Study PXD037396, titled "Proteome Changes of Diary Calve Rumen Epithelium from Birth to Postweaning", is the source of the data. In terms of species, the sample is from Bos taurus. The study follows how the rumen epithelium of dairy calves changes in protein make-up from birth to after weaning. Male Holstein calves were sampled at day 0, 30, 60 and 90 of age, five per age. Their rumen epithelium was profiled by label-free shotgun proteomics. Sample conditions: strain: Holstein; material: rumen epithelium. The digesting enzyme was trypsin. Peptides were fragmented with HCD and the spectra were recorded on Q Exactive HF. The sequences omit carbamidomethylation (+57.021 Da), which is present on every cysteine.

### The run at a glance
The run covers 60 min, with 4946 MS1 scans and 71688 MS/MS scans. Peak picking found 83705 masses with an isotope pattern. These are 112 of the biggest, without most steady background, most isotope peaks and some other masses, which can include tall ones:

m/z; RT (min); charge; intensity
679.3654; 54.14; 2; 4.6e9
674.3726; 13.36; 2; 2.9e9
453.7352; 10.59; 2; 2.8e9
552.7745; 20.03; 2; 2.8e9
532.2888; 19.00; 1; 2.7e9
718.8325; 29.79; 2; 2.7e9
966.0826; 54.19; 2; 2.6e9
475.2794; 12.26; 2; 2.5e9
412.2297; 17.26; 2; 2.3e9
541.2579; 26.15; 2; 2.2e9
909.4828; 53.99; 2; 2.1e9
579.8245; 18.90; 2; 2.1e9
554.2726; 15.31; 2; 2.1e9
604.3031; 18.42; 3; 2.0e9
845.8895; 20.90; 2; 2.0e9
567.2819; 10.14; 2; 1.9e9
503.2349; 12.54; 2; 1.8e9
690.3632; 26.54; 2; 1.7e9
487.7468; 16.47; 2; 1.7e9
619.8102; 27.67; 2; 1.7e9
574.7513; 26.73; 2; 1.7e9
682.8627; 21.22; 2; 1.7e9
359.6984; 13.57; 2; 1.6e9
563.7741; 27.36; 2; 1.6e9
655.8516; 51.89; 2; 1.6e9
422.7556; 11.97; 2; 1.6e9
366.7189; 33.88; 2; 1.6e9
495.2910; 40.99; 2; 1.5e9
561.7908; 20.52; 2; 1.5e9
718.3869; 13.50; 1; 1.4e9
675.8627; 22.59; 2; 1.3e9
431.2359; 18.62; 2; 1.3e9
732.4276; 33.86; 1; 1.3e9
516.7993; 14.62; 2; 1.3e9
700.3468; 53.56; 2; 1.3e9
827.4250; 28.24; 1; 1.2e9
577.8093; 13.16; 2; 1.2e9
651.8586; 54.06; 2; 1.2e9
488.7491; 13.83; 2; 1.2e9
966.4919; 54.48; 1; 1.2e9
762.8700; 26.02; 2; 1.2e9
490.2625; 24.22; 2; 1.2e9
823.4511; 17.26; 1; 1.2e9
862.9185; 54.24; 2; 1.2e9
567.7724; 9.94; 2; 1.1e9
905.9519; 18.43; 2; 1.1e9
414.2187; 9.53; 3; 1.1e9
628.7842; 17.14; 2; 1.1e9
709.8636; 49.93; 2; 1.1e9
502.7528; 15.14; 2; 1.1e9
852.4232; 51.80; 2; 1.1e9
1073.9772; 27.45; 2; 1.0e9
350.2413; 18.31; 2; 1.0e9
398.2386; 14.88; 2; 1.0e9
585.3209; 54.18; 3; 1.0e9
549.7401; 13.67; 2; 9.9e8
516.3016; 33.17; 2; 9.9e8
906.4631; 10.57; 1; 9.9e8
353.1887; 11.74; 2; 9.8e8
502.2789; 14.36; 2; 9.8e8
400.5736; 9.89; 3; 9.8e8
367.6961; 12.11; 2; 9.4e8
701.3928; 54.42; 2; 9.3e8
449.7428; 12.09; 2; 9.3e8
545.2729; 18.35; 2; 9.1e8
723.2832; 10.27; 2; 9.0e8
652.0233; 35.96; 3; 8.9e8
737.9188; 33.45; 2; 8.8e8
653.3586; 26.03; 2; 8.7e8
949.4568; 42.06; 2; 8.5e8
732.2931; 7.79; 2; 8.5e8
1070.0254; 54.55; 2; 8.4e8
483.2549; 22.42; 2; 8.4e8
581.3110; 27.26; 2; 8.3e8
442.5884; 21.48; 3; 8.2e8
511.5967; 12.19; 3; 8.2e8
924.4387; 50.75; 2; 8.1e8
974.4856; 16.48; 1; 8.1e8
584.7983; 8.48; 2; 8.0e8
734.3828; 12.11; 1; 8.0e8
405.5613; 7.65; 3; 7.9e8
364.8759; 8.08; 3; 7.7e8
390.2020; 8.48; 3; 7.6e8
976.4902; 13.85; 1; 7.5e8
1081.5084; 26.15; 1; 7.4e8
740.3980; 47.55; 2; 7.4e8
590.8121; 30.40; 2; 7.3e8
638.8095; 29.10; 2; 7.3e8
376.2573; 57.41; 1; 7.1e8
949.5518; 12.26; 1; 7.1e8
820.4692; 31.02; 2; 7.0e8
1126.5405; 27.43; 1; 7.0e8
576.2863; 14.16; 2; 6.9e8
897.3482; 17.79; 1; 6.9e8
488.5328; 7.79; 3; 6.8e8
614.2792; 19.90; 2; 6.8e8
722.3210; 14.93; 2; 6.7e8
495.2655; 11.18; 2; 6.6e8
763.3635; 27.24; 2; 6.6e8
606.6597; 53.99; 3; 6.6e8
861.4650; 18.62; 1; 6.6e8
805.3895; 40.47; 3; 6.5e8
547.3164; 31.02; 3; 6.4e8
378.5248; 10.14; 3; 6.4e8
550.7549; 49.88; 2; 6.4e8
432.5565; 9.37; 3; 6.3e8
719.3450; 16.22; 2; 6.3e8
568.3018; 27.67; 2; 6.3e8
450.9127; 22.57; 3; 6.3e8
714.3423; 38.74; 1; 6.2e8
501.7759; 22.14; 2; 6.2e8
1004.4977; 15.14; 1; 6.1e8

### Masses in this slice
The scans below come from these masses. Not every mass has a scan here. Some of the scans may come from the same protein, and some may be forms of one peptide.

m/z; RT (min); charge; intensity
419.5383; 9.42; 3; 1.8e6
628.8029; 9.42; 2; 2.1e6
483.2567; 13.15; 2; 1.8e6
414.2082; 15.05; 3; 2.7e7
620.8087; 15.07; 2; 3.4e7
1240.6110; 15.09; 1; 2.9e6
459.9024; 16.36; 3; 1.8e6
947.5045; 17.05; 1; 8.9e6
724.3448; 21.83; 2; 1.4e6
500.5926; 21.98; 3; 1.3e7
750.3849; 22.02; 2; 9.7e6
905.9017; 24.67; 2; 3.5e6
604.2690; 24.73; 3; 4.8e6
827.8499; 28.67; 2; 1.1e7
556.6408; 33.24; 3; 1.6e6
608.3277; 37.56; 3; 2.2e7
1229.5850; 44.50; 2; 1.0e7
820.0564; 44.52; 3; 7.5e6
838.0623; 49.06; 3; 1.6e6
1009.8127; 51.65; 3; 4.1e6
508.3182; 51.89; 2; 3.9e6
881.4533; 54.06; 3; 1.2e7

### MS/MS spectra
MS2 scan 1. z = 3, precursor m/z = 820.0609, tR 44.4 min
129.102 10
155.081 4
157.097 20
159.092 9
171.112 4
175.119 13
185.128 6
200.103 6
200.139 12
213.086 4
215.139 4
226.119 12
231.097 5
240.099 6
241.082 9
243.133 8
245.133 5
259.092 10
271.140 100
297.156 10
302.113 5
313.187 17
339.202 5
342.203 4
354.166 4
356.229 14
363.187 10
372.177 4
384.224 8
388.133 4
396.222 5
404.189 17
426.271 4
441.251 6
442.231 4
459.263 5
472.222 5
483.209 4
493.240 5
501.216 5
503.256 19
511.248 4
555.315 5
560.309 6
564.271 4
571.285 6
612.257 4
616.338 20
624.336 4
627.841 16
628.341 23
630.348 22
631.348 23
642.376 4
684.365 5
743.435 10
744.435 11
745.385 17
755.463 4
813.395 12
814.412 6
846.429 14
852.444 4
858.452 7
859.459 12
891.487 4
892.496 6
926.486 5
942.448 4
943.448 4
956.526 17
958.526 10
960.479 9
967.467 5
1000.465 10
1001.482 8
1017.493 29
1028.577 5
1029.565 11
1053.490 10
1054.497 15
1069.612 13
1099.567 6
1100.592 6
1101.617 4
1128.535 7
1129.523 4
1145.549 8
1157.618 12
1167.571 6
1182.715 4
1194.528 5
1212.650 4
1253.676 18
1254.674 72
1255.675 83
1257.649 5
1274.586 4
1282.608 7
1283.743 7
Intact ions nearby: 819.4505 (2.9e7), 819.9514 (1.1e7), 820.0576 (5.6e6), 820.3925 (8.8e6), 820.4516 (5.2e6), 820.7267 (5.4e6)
Ranking:
1. IAQLEEELEEEQGNTELVNDR [very strong]
Protein: Myosin-9 (MYH9, F1MQ37)
Identified fragments: 175.119 [y1], 185.128 [b2], 313.187 [b3], 342.203 [int(ELV)], 354.166 [int(LEE-H2O)], 372.177 [int(LEE)], 388.133 [int(EEE)], 404.189 [y3], 426.271 [b4], 442.231 [int(AQLE)], 472.222 [y8-NH3++], 501.216 [int(LEEE)], 503.256 [y4], 555.315 [b5], 564.271 [y10-H2O++], 616.338 [y5], 684.365 [b6], 745.385 [y6], 813.395 [b7], 846.429 [y7], 926.486 [b8], 942.448 [y8-H2O], 943.448 [y8-NH3], 960.479 [y8], 1000.465 [y9-NH3], 1017.493 [y9], 1128.535 [y10-NH3], 1145.549 [y10], 1274.586 [y11]

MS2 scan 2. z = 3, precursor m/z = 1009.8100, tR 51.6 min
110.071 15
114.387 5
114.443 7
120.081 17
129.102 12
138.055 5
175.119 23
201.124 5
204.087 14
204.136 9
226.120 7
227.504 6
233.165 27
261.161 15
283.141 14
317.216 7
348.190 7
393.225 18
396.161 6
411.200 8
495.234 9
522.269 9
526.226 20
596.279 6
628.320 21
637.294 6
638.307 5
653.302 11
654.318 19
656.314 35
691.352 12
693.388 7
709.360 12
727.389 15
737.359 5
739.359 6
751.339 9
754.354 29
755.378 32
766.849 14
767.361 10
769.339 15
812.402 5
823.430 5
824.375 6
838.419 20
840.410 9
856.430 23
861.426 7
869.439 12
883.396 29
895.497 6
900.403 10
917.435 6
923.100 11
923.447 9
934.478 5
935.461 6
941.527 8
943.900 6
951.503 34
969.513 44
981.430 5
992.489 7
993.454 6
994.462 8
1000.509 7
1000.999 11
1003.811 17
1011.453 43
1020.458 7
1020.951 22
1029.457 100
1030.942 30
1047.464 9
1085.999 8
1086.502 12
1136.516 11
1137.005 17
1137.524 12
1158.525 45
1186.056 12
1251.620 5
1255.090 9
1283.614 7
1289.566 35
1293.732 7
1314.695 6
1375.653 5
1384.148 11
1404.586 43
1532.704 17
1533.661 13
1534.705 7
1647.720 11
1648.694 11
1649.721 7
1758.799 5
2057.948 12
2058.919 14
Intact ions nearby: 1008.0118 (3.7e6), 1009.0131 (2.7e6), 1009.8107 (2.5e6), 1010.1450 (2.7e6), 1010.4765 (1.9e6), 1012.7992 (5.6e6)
Ranking:
1. FLSNGHVTIPGQQDKDMFQETMEAFR via the M+1 peak [strong]
Protein: Myosin-9 (MYH9, F1MQ37)
Identified fragments: 110.071 [imm(H)], 120.081 [imm(F)], 175.119 [y1], 201.124 [int(LS)], 233.165 [a2], 261.161 [b2], 283.141 [int(PGQ)], 348.190 [b3], 393.225 [y3], 396.161 [int(SNGH)], 411.200 [int(PGQQ)], 522.269 [y4], 526.226 [int(PGQQD)], 628.320 [a6], 638.307 [b6-H2O], 653.302 [y5], 654.318 [int(PGQQDK)], 656.314 [b6], 727.389 [a7], 739.359 [b14-NH3++], 754.354 [y6], 755.378 [b7], 766.849 [y12++], 838.419 [b8-H2O], 856.430 [b8], 869.439 [b16++], 883.396 [y7], 943.900 [y15-NH3++], 951.503 [b9-H2O], 969.513 [b9], 993.454 [y8-H2O], 994.462 [y8-H2O M+1], 1003.811 [parent-NH3+++], 1011.453 [y8], 1020.458 [y17-H2O++], 1020.951 [y17-NH3++], 1029.457 [y17++], 1085.999 [y18++], 1086.502 [y18++ M+1], 1136.516 [y19++], 1158.525 [y9], 1186.056 [y20++], 1289.566 [y10], 1404.586 [y11], 1532.704 [y12], 1647.720 [y13]

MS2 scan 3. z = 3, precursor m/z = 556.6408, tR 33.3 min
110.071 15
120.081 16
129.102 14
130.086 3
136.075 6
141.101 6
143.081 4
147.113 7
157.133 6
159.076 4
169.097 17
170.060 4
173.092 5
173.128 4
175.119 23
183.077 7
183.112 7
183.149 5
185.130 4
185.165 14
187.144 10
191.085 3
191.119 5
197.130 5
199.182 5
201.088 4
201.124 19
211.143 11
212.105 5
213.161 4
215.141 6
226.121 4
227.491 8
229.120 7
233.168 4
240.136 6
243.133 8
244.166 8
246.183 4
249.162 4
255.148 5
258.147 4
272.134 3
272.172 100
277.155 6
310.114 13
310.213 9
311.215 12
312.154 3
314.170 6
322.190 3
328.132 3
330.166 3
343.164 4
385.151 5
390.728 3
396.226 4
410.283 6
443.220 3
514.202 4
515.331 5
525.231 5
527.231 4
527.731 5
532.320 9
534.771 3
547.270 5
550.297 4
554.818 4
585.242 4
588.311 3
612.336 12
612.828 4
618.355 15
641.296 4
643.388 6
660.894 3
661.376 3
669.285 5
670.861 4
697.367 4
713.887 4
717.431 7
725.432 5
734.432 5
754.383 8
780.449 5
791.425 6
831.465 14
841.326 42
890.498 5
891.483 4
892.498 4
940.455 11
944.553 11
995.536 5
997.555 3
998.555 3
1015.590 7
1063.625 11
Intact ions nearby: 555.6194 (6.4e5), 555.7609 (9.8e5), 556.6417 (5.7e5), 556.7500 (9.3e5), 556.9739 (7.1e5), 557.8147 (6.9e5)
Ranking:
1. (ac)-SAFEKPQIISHIQK [strong]
Protein: Dynein axonemal assembly factor 10 (DNAAF10, Q29RZ9)
Identified fragments: 110.071 [imm(H)], 120.081 [imm(F)], 129.102 [y1-H2O], 130.086 [y1-NH3], 147.113 [y1], 173.092 [a2], 183.077 [b2-H2O], 201.088 [b2], 258.147 [y2-NH3], 343.164 [b6-NH3++], 532.320 [y9++], 612.336 [y5], 660.894 [y11++], 697.367 [b12++], 725.432 [y6], 734.432 [y12++], 1063.625 [y9]

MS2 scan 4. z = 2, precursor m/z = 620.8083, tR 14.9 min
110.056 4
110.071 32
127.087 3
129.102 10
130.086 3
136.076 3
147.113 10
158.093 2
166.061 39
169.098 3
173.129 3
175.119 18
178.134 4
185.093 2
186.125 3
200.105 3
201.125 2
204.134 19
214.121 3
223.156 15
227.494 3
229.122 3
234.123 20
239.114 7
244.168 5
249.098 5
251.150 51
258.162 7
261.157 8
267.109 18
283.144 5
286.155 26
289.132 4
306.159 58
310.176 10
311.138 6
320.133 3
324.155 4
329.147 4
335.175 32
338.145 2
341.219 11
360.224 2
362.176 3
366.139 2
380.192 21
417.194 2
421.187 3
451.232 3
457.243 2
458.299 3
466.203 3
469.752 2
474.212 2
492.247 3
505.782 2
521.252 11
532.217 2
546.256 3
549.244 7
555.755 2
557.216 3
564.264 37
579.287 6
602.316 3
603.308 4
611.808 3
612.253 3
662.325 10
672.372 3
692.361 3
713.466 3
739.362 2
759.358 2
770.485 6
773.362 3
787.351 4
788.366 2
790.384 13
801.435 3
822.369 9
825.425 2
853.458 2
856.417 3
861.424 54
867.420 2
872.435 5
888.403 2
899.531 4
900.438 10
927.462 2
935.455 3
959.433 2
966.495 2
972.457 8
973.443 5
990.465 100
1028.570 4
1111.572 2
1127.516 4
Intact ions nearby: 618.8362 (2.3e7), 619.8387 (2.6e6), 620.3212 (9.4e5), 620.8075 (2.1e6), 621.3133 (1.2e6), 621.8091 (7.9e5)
Ranking:
1. IHEAQIQDMR [very strong]
Protein: Myosin-9 (MYH9, F1MQ37)
Identified fragments: 110.071 [imm(H)], 158.093 [y1-NH3], 175.119 [y1], 223.156 [a2], 239.114 [int(HE-CO)], 249.098 [int(HE-H2O)], 251.150 [b2], 267.109 [int(HE)], 289.132 [y2-NH3], 306.159 [y2], 320.133 [int(HEA-H2O)], 329.147 [int(EAQ)], 338.145 [int(HEA)], 362.176 [b3-H2O], 380.192 [b3], 421.187 [y3], 451.232 [b4], 466.203 [int(HEAQ)], 532.217 [y4-NH3], 549.244 [y4], 555.755 [y9-NH3++], 564.264 [y9++], 579.287 [b5], 611.808 [parent-H2O++], 662.325 [y5], 773.362 [y6-NH3], 790.384 [y6], 861.424 [y7], 935.455 [b8], 972.457 [y8-H2O], 973.443 [y8-NH3], 990.465 [y8], 1127.516 [y9]

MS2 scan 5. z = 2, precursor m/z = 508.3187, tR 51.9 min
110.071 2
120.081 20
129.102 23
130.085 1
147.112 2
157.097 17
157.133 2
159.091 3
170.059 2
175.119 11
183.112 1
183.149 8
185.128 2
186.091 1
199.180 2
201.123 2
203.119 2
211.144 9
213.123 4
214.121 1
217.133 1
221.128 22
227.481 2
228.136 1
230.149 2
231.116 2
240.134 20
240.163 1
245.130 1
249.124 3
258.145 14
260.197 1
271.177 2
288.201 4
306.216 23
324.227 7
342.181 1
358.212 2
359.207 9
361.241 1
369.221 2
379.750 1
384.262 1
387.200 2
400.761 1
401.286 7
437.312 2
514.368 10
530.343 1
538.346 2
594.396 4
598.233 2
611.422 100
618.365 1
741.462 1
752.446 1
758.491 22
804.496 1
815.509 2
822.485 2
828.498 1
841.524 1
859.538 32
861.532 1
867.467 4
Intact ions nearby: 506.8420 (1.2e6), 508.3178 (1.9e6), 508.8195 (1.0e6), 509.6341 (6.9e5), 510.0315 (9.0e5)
Ranking:
1. GVTFPLIIR [very strong]
Protein: Endothelial protein C receptor (PROCR, Q28105)
Identified fragments: 120.081 [imm(F)], 129.102 [a2], 157.097 [b2], 175.119 [y1], 183.112 [int(VT-H2O)], 183.149 [int(PL-CO)], 201.123 [int(VT)], 211.144 [int(PL)], 217.133 [int(FP-CO)], 221.128 [int(TF-CO)], 230.149 [a3], 240.134 [b3-H2O], 245.130 [int(FP)], 249.124 [int(TF)], 258.145 [b3], 271.177 [y2-NH3], 288.201 [y2], 306.216 [y5++], 324.227 [int(PLI)], 358.212 [int(FPL)], 379.750 [y6++], 384.262 [y3-NH3], 387.200 [b4-H2O], 401.286 [y3], 437.312 [int(PLII)], 514.368 [y4], 594.396 [y5-NH3], 611.422 [y5], 741.462 [y6-NH3], 758.491 [y6], 841.524 [b8], 859.538 [y7]

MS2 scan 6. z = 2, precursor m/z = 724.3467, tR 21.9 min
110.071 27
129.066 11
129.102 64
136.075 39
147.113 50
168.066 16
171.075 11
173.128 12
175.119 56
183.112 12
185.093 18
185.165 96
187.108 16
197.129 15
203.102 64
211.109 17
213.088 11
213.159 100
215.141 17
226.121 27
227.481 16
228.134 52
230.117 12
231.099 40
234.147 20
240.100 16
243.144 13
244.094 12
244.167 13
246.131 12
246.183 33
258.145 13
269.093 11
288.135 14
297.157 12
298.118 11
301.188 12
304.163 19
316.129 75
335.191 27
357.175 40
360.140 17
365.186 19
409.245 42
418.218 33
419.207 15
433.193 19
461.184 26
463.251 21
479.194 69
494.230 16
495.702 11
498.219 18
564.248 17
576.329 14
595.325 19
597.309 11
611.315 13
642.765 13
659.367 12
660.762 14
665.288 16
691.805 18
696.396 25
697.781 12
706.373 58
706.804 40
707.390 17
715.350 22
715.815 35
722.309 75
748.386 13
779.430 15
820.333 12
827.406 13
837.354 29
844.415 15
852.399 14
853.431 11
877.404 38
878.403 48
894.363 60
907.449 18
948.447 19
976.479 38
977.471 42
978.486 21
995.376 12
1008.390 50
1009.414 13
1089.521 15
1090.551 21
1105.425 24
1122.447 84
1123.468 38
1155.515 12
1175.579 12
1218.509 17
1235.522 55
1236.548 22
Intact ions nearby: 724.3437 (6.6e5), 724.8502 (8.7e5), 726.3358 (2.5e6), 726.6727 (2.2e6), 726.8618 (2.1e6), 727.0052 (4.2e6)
Ranking:
1. LVINNGN(deam)GTMEER [strong]
Protein: CD44 antigen (CD44, Q29423)
Identified fragments: 175.119 [y1], 185.165 [a2], 213.159 [b2], 304.163 [y2], 495.702 [y9-H2O++], 564.248 [y4], 665.288 [y5], 715.350 [parent-H2O++], 722.309 [y6], 837.354 [y7], 894.363 [y8], 1008.390 [y9], 1105.425 [y10-NH3], 1122.447 [y10], 1218.509 [y11-NH3], 1235.522 [y11]

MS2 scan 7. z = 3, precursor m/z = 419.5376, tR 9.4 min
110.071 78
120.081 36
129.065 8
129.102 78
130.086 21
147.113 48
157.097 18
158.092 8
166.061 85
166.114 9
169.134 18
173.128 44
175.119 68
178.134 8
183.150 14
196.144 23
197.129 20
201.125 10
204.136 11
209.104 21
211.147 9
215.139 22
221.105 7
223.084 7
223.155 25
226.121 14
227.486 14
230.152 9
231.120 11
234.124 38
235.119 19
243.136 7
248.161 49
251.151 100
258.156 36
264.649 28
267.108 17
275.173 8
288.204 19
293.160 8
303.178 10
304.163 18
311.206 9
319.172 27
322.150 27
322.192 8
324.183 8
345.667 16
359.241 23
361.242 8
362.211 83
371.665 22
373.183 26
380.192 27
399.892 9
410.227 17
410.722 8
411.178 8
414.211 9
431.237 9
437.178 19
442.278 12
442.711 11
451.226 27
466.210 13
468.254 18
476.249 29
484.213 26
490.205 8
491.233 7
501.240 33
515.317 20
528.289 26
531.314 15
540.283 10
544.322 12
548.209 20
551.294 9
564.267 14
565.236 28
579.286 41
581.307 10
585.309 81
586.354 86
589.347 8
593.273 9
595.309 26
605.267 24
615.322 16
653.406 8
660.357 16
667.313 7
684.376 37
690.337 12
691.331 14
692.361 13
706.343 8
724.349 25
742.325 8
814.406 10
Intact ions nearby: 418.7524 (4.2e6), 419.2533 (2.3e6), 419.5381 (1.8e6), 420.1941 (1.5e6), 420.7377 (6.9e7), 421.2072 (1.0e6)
Against scan 4, this peptide measures about 15.99 Da heavier. The peaks in common include that scan's b2, b3, b4, b5 and y1. Moved by the same mass: that scan's y2 to 322.150, y3 to 437.178, y4 to 565.236.
Ranking:
1. IHEAQIQDM(ox)R [very strong]
Protein: Myosin-9 (MYH9, F1MQ37)
Identified fragments: 110.071 [imm(H)], 158.092 [y1-NH3], 175.119 [y1], 223.155 [a2], 226.121 [b4++], 251.151 [b2], 258.156 [y2-CH4SO], 322.150 [y2], 373.183 [y3-CH4SO], 380.192 [b3], 410.722 [b7++], 437.178 [y3], 451.226 [b4], 501.240 [y4-CH4SO], 548.209 [y4-NH3], 551.294 [a5], 565.236 [y4], 579.286 [b5], 692.361 [b6]
Another precursor seems to contribute: IHAGPITK, charge 2, m/z 418.75; its peaks: 147.113 [y1], 248.161 [y2], 361.242 [y3], 515.317 [y5], 586.354 [y6], 589.347 [b6]

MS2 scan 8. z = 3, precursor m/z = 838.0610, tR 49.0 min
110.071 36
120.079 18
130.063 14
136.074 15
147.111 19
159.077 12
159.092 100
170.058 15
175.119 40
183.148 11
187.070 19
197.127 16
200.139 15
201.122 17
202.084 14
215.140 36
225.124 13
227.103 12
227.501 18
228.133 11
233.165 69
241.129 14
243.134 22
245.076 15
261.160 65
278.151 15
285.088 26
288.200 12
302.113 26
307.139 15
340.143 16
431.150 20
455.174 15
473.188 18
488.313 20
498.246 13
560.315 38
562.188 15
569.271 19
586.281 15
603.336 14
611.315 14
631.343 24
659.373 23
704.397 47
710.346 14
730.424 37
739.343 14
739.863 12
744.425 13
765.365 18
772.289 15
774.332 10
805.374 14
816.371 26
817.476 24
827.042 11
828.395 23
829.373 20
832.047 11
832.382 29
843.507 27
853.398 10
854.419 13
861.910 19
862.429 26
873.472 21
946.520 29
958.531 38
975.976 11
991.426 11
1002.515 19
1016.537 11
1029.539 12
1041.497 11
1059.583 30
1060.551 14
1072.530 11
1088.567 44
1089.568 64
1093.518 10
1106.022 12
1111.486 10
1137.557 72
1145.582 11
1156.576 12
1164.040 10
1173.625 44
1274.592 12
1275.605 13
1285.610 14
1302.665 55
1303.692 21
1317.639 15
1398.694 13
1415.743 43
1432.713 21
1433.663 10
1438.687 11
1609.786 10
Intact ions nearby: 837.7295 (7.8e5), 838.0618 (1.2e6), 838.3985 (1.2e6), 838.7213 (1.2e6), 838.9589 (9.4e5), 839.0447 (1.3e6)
Ranking:
1. WDEMN(deam)ILATYHPADKDYGLMK [weak]
2. WDEMNILATYHPADKDYGLMK via the M+1 peak [very weak]
Protein: Protein phosphatase 1 regulatory inhibitor subunit 2 (PPP1R2, A0AAA9S627), if the peptide is right
Identified fragments (best match): 110.071 [imm(H)], 136.074 [imm(Y)], 147.111 [y1], 159.092 [imm(W)], 278.151 [y2], 302.113 [b2], 431.150 [b3], 562.188 [b4], 569.271 [y10++], 611.315 [y5], 710.346 [y12-H2O++], 772.289 [b6-H2O], 805.374 [y14++], 832.047 [parent-H2O+++], 832.382 [parent-NH3+++], 853.398 [y15-NH3++], 861.910 [y15++], 975.976 [y17++], 1041.497 [y18++], 1106.022 [y19++], 1137.557 [y10], 1274.592 [y11], 1275.605 [y11 M+1], 1609.786 [y14]

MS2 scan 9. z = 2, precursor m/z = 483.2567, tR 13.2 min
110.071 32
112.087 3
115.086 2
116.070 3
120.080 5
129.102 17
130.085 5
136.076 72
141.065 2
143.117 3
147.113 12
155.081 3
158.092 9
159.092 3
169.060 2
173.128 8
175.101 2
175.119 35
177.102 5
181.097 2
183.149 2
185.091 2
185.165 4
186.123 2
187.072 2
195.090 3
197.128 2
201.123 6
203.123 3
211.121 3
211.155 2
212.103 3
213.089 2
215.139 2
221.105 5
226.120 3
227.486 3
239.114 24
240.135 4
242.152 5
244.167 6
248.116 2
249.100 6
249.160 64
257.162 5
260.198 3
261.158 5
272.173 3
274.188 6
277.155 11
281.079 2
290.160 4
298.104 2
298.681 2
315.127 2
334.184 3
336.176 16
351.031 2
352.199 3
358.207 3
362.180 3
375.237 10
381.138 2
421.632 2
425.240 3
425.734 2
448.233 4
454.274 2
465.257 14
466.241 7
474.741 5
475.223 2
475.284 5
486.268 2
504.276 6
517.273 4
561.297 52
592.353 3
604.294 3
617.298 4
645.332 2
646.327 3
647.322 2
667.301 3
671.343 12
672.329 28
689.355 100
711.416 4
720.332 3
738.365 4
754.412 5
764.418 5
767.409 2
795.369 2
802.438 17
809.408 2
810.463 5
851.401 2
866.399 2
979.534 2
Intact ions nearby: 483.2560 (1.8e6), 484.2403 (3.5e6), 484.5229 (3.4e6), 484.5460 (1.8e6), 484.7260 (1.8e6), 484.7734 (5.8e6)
Ranking:
1. YLQGETVR [very strong]
Protein: Complement factor H (CFH, Q28085)
Identified fragments: 112.087 [imm(R-NH3)], 136.076 [imm(Y)], 158.092 [y1-NH3], 169.060 [int(GE-H2O)], 173.128 [int(TV-CO)], 175.119 [y1], 187.072 [int(GE)], 201.123 [int(TV)], 242.152 [int(LQ)], 249.160 [a2], 257.162 [y2-NH3], 274.188 [y2], 277.155 [b2], 315.127 [int(QGE)], 336.176 [y6-H2O++], 358.207 [y3-NH3], 375.237 [y3], 474.741 [parent-NH3++], 486.268 [y4-H2O], 504.276 [y4], 561.297 [y5], 671.343 [y6-H2O], 672.329 [y6-NH3], 689.355 [y6], 802.438 [y7]

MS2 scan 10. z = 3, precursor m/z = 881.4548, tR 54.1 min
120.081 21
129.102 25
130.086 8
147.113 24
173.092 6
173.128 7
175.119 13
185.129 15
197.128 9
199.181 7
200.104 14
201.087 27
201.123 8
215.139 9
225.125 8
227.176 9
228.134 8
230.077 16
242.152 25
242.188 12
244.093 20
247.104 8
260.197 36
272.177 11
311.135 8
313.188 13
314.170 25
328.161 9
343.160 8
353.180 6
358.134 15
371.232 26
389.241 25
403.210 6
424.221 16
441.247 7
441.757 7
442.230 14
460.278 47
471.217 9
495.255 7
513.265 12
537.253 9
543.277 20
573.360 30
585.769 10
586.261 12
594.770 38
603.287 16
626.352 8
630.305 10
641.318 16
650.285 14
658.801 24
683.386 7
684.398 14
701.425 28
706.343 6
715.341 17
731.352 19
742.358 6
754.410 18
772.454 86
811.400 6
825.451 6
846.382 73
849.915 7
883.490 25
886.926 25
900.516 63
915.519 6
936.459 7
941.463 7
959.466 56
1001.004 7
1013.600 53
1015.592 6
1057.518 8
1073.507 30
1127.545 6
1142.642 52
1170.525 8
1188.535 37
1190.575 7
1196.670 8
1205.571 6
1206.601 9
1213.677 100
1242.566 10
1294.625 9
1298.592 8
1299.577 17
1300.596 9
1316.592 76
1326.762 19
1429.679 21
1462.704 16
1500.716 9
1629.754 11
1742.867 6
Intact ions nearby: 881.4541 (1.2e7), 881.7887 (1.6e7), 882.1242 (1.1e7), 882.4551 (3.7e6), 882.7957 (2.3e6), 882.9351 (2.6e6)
Ranking:
1. KLEGDSTDLNDQIAELQAQIAELK [very strong]
Protein: Myosin-9 (MYH9, F1MQ37)
Identified fragments: 129.102 [y1-H2O], 130.086 [y1-NH3], 147.113 [y1], 173.092 [int(AE-CO)], 185.129 [int(IA)], 200.104 [int(QA)], 201.087 [int(AE)], 228.134 [int(LN)], 230.077 [int(ND)], 242.152 [int(QI)], 242.188 [b2], 244.093 [int(DQ)], 260.197 [y2], 313.188 [int(QIA)], 314.170 [int(IAE)], 328.161 [int(QAQ)], 343.160 [int(DLN)], 358.134 [int(NDQ)], 371.232 [b3], 389.241 [y3], 441.247 [int(LQAQ)], 441.757 [y8-H2O++], 442.230 [int(QIAE)], 460.278 [y4], 471.217 [int(LNDQ)], 537.253 [b10++], 543.277 [b5], 573.360 [y5], 585.769 [b11-H2O++], 586.261 [b11-NH3++], 594.770 [b11++], 630.305 [b6], 650.285 [b12-NH3++], 658.801 [b12++], 684.398 [y6-NH3], 701.425 [y6], 706.343 [b13-H2O++], 715.341 [b13++], 731.352 [b7], 742.358 [b14-NH3++], 772.454 [y7], 846.382 [b8], 883.490 [y8-NH3], 900.516 [y8], 941.463 [b9-H2O], 959.466 [b9], 1013.600 [y9], 1073.507 [b10], 1142.642 [y10], 1170.525 [b11-H2O], 1188.535 [b11], 1213.677 [y11], 1298.592 [b12-H2O], 1299.577 [b12-NH3], 1316.592 [b12], 1326.762 [y12], 1429.679 [b13], 1500.716 [b14], 1629.754 [b15]

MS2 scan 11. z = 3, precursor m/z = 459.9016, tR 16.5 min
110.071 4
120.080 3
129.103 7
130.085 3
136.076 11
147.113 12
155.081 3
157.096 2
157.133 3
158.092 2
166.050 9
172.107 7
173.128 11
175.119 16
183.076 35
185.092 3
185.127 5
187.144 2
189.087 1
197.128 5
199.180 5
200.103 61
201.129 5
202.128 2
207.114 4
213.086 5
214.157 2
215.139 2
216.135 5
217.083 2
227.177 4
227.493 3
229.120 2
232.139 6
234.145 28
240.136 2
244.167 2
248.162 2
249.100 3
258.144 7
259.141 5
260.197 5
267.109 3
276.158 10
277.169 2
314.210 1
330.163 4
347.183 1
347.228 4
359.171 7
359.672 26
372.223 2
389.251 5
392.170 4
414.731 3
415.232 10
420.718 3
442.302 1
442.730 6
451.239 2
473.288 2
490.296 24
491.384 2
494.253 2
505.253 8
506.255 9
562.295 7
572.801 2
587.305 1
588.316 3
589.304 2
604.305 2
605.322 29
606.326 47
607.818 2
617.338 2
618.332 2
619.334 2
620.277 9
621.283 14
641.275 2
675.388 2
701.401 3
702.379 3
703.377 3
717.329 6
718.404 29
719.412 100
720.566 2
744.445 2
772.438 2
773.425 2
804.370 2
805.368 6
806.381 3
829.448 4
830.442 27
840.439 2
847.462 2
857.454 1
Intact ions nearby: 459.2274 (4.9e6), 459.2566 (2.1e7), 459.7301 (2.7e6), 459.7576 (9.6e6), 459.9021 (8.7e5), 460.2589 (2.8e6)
Ranking:
1. YAGVFHVEKN(deam)GR [weak]
Protein: CD44 antigen (CD44, Q29423), if the peptide is right
Identified fragments: 110.071 [imm(H)], 120.080 [imm(F)], 136.076 [imm(Y)], 158.092 [y1-NH3], 175.119 [y1], 207.114 [a2], 232.139 [y2], 420.718 [y7++], 494.253 [y8++], 604.305 [y5], 607.818 [y11++], 703.377 [y6], 840.439 [y7]

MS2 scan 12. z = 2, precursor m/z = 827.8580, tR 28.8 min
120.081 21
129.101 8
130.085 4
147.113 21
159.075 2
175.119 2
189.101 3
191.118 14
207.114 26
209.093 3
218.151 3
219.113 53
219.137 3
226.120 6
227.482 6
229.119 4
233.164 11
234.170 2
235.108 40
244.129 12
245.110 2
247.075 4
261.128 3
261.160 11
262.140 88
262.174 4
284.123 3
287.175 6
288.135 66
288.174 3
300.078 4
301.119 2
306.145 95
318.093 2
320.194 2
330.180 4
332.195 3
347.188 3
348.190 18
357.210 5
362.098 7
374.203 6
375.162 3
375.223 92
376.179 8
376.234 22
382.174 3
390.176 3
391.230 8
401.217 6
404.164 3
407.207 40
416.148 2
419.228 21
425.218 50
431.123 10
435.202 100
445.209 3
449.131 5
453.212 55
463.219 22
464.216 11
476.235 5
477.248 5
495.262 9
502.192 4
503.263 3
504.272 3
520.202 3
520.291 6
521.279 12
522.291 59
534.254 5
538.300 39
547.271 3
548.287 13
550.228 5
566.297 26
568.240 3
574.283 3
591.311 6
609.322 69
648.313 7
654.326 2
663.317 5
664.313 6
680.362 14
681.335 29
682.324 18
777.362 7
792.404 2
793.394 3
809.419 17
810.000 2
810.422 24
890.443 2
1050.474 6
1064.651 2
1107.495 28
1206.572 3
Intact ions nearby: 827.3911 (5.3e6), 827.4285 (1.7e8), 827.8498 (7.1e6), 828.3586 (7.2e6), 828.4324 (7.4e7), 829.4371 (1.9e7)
Ranking:
1. MDDSVGCLETAEEAK [strong]
Protein: Myosin-9 (MYH9, F1MQ37)
Identified fragments: 129.101 [y1-H2O], 130.085 [y1-NH3], 147.113 [y1], 218.151 [y2], 247.075 [b2], 347.188 [y3], 362.098 [b3], 431.123 [b4-H2O], 449.131 [b4], 476.235 [y4], 547.271 [y5], 648.313 [y6], 777.362 [y7], 890.443 [y8], 1050.474 [y9], 1107.495 [y10], 1206.572 [y11]

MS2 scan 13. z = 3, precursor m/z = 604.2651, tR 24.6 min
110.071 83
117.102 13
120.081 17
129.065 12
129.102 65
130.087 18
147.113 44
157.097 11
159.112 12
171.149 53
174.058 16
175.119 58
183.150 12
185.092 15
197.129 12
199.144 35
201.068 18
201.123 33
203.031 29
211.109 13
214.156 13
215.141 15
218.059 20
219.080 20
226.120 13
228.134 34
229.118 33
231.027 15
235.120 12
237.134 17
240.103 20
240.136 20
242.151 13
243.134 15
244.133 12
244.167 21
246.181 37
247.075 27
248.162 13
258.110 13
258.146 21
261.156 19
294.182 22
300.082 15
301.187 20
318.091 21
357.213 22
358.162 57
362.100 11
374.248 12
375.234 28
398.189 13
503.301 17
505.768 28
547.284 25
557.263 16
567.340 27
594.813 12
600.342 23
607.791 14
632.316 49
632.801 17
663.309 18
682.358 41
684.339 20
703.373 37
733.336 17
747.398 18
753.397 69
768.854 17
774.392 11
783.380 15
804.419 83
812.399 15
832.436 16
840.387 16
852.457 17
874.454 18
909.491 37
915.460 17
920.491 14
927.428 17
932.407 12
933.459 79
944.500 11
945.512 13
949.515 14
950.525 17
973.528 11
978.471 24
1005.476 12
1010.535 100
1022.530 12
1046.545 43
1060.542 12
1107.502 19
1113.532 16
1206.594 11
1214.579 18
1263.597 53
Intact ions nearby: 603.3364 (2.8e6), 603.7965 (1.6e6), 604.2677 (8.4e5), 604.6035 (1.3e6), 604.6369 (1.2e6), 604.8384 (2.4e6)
Ranking:
1. MDDSVGCLETAEEAKR [strong]
Protein: Myosin-9 (MYH9, F1MQ37)
Identified fragments: 175.119 [y1], 219.080 [a2], 247.075 [b2], 362.100 [b3], 374.248 [y3], 503.301 [y4], 703.373 [y6], 804.419 [y7], 840.387 [y15++], 915.460 [y8-H2O], 933.459 [y8], 1046.545 [y9], 1206.594 [y10], 1263.597 [y11]

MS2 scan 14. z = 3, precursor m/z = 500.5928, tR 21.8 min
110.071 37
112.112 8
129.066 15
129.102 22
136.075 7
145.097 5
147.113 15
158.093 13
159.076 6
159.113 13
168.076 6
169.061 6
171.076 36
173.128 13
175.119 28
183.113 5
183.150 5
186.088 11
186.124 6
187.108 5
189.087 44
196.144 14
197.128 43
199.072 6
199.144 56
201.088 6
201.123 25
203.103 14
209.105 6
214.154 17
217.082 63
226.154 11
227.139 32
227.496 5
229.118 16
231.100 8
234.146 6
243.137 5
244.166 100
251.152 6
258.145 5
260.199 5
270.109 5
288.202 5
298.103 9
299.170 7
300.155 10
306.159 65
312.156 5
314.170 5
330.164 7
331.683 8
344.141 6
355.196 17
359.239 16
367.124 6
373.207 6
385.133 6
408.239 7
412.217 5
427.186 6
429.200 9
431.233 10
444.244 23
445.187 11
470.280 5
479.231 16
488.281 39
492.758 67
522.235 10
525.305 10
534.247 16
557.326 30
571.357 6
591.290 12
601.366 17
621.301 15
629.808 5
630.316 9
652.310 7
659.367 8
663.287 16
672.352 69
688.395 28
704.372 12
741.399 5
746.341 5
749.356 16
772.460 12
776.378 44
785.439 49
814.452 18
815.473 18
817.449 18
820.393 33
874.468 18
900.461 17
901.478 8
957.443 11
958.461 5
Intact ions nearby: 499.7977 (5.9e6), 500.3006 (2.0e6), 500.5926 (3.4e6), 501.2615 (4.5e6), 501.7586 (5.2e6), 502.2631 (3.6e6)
Ranking:
1. QISTLHAQVTDMR [very strong]
Protein: Myosin-9 (MYH9, F1MQ37)
Identified fragments: 110.071 [imm(H)], 158.093 [y1-NH3], 175.119 [y1], 214.154 [a2], 306.159 [y2], 312.156 [b3-NH3], 331.683 [b6-H2O++], 412.217 [b4-H2O], 431.233 [b8-H2O++], 479.231 [y8++], 522.235 [y4], 525.305 [b5-H2O], 621.301 [y5], 629.808 [y11++], 749.356 [y6], 820.393 [y7], 957.443 [y8]

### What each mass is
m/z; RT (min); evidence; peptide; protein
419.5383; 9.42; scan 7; IHEAQIQDM(ox)R; MYH9
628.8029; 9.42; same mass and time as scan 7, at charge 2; IHEAQIQDM(ox)R; MYH9
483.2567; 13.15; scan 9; YLQGETVR; CFH
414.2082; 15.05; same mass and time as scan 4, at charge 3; IHEAQIQDMR; MYH9
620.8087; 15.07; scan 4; IHEAQIQDMR; MYH9
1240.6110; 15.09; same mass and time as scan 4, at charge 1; IHEAQIQDMR; MYH9
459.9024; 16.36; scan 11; YAGVFHVEKN(deam)GR (uncertain); CD44, if the peptide is right
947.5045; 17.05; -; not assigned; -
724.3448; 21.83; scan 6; LVINNGN(deam)GTMEER; CD44
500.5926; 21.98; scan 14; QISTLHAQVTDMR; MYH9
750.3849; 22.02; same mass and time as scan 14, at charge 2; QISTLHAQVTDMR; MYH9
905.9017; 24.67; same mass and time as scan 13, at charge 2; MDDSVGCLETAEEAKR; MYH9
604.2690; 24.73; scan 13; MDDSVGCLETAEEAKR; MYH9
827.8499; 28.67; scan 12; MDDSVGCLETAEEAK; MYH9
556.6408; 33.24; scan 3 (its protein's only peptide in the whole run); (ac)-SAFEKPQIISHIQK; DNAAF10 (rests on one peptide)
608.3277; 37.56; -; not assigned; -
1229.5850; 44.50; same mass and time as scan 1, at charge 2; IAQLEEELEEEQGNTELVNDR; MYH9
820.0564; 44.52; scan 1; IAQLEEELEEEQGNTELVNDR; MYH9
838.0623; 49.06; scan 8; WDEMN(deam)ILATYHPADKDYGLMK (uncertain); PPP1R2, if the peptide is right
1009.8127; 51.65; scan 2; FLSNGHVTIPGQQDKDMFQETMEAFR via the M+1 peak; MYH9
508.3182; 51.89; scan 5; GVTFPLIIR; PROCR
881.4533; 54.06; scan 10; KLEGDSTDLNDQIAELQAQIAELK; MYH9

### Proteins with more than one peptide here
- Scans 1, 2, 4, 7, 10, 12, 13 and 14: 7 peptides of Myosin-9 (MYH9, F1MQ37). These scans cover residues 302-327, 1052-1075, 1182-1191, 1358-1370, 1373-1388 and 1731-1751 of its 1965 residues.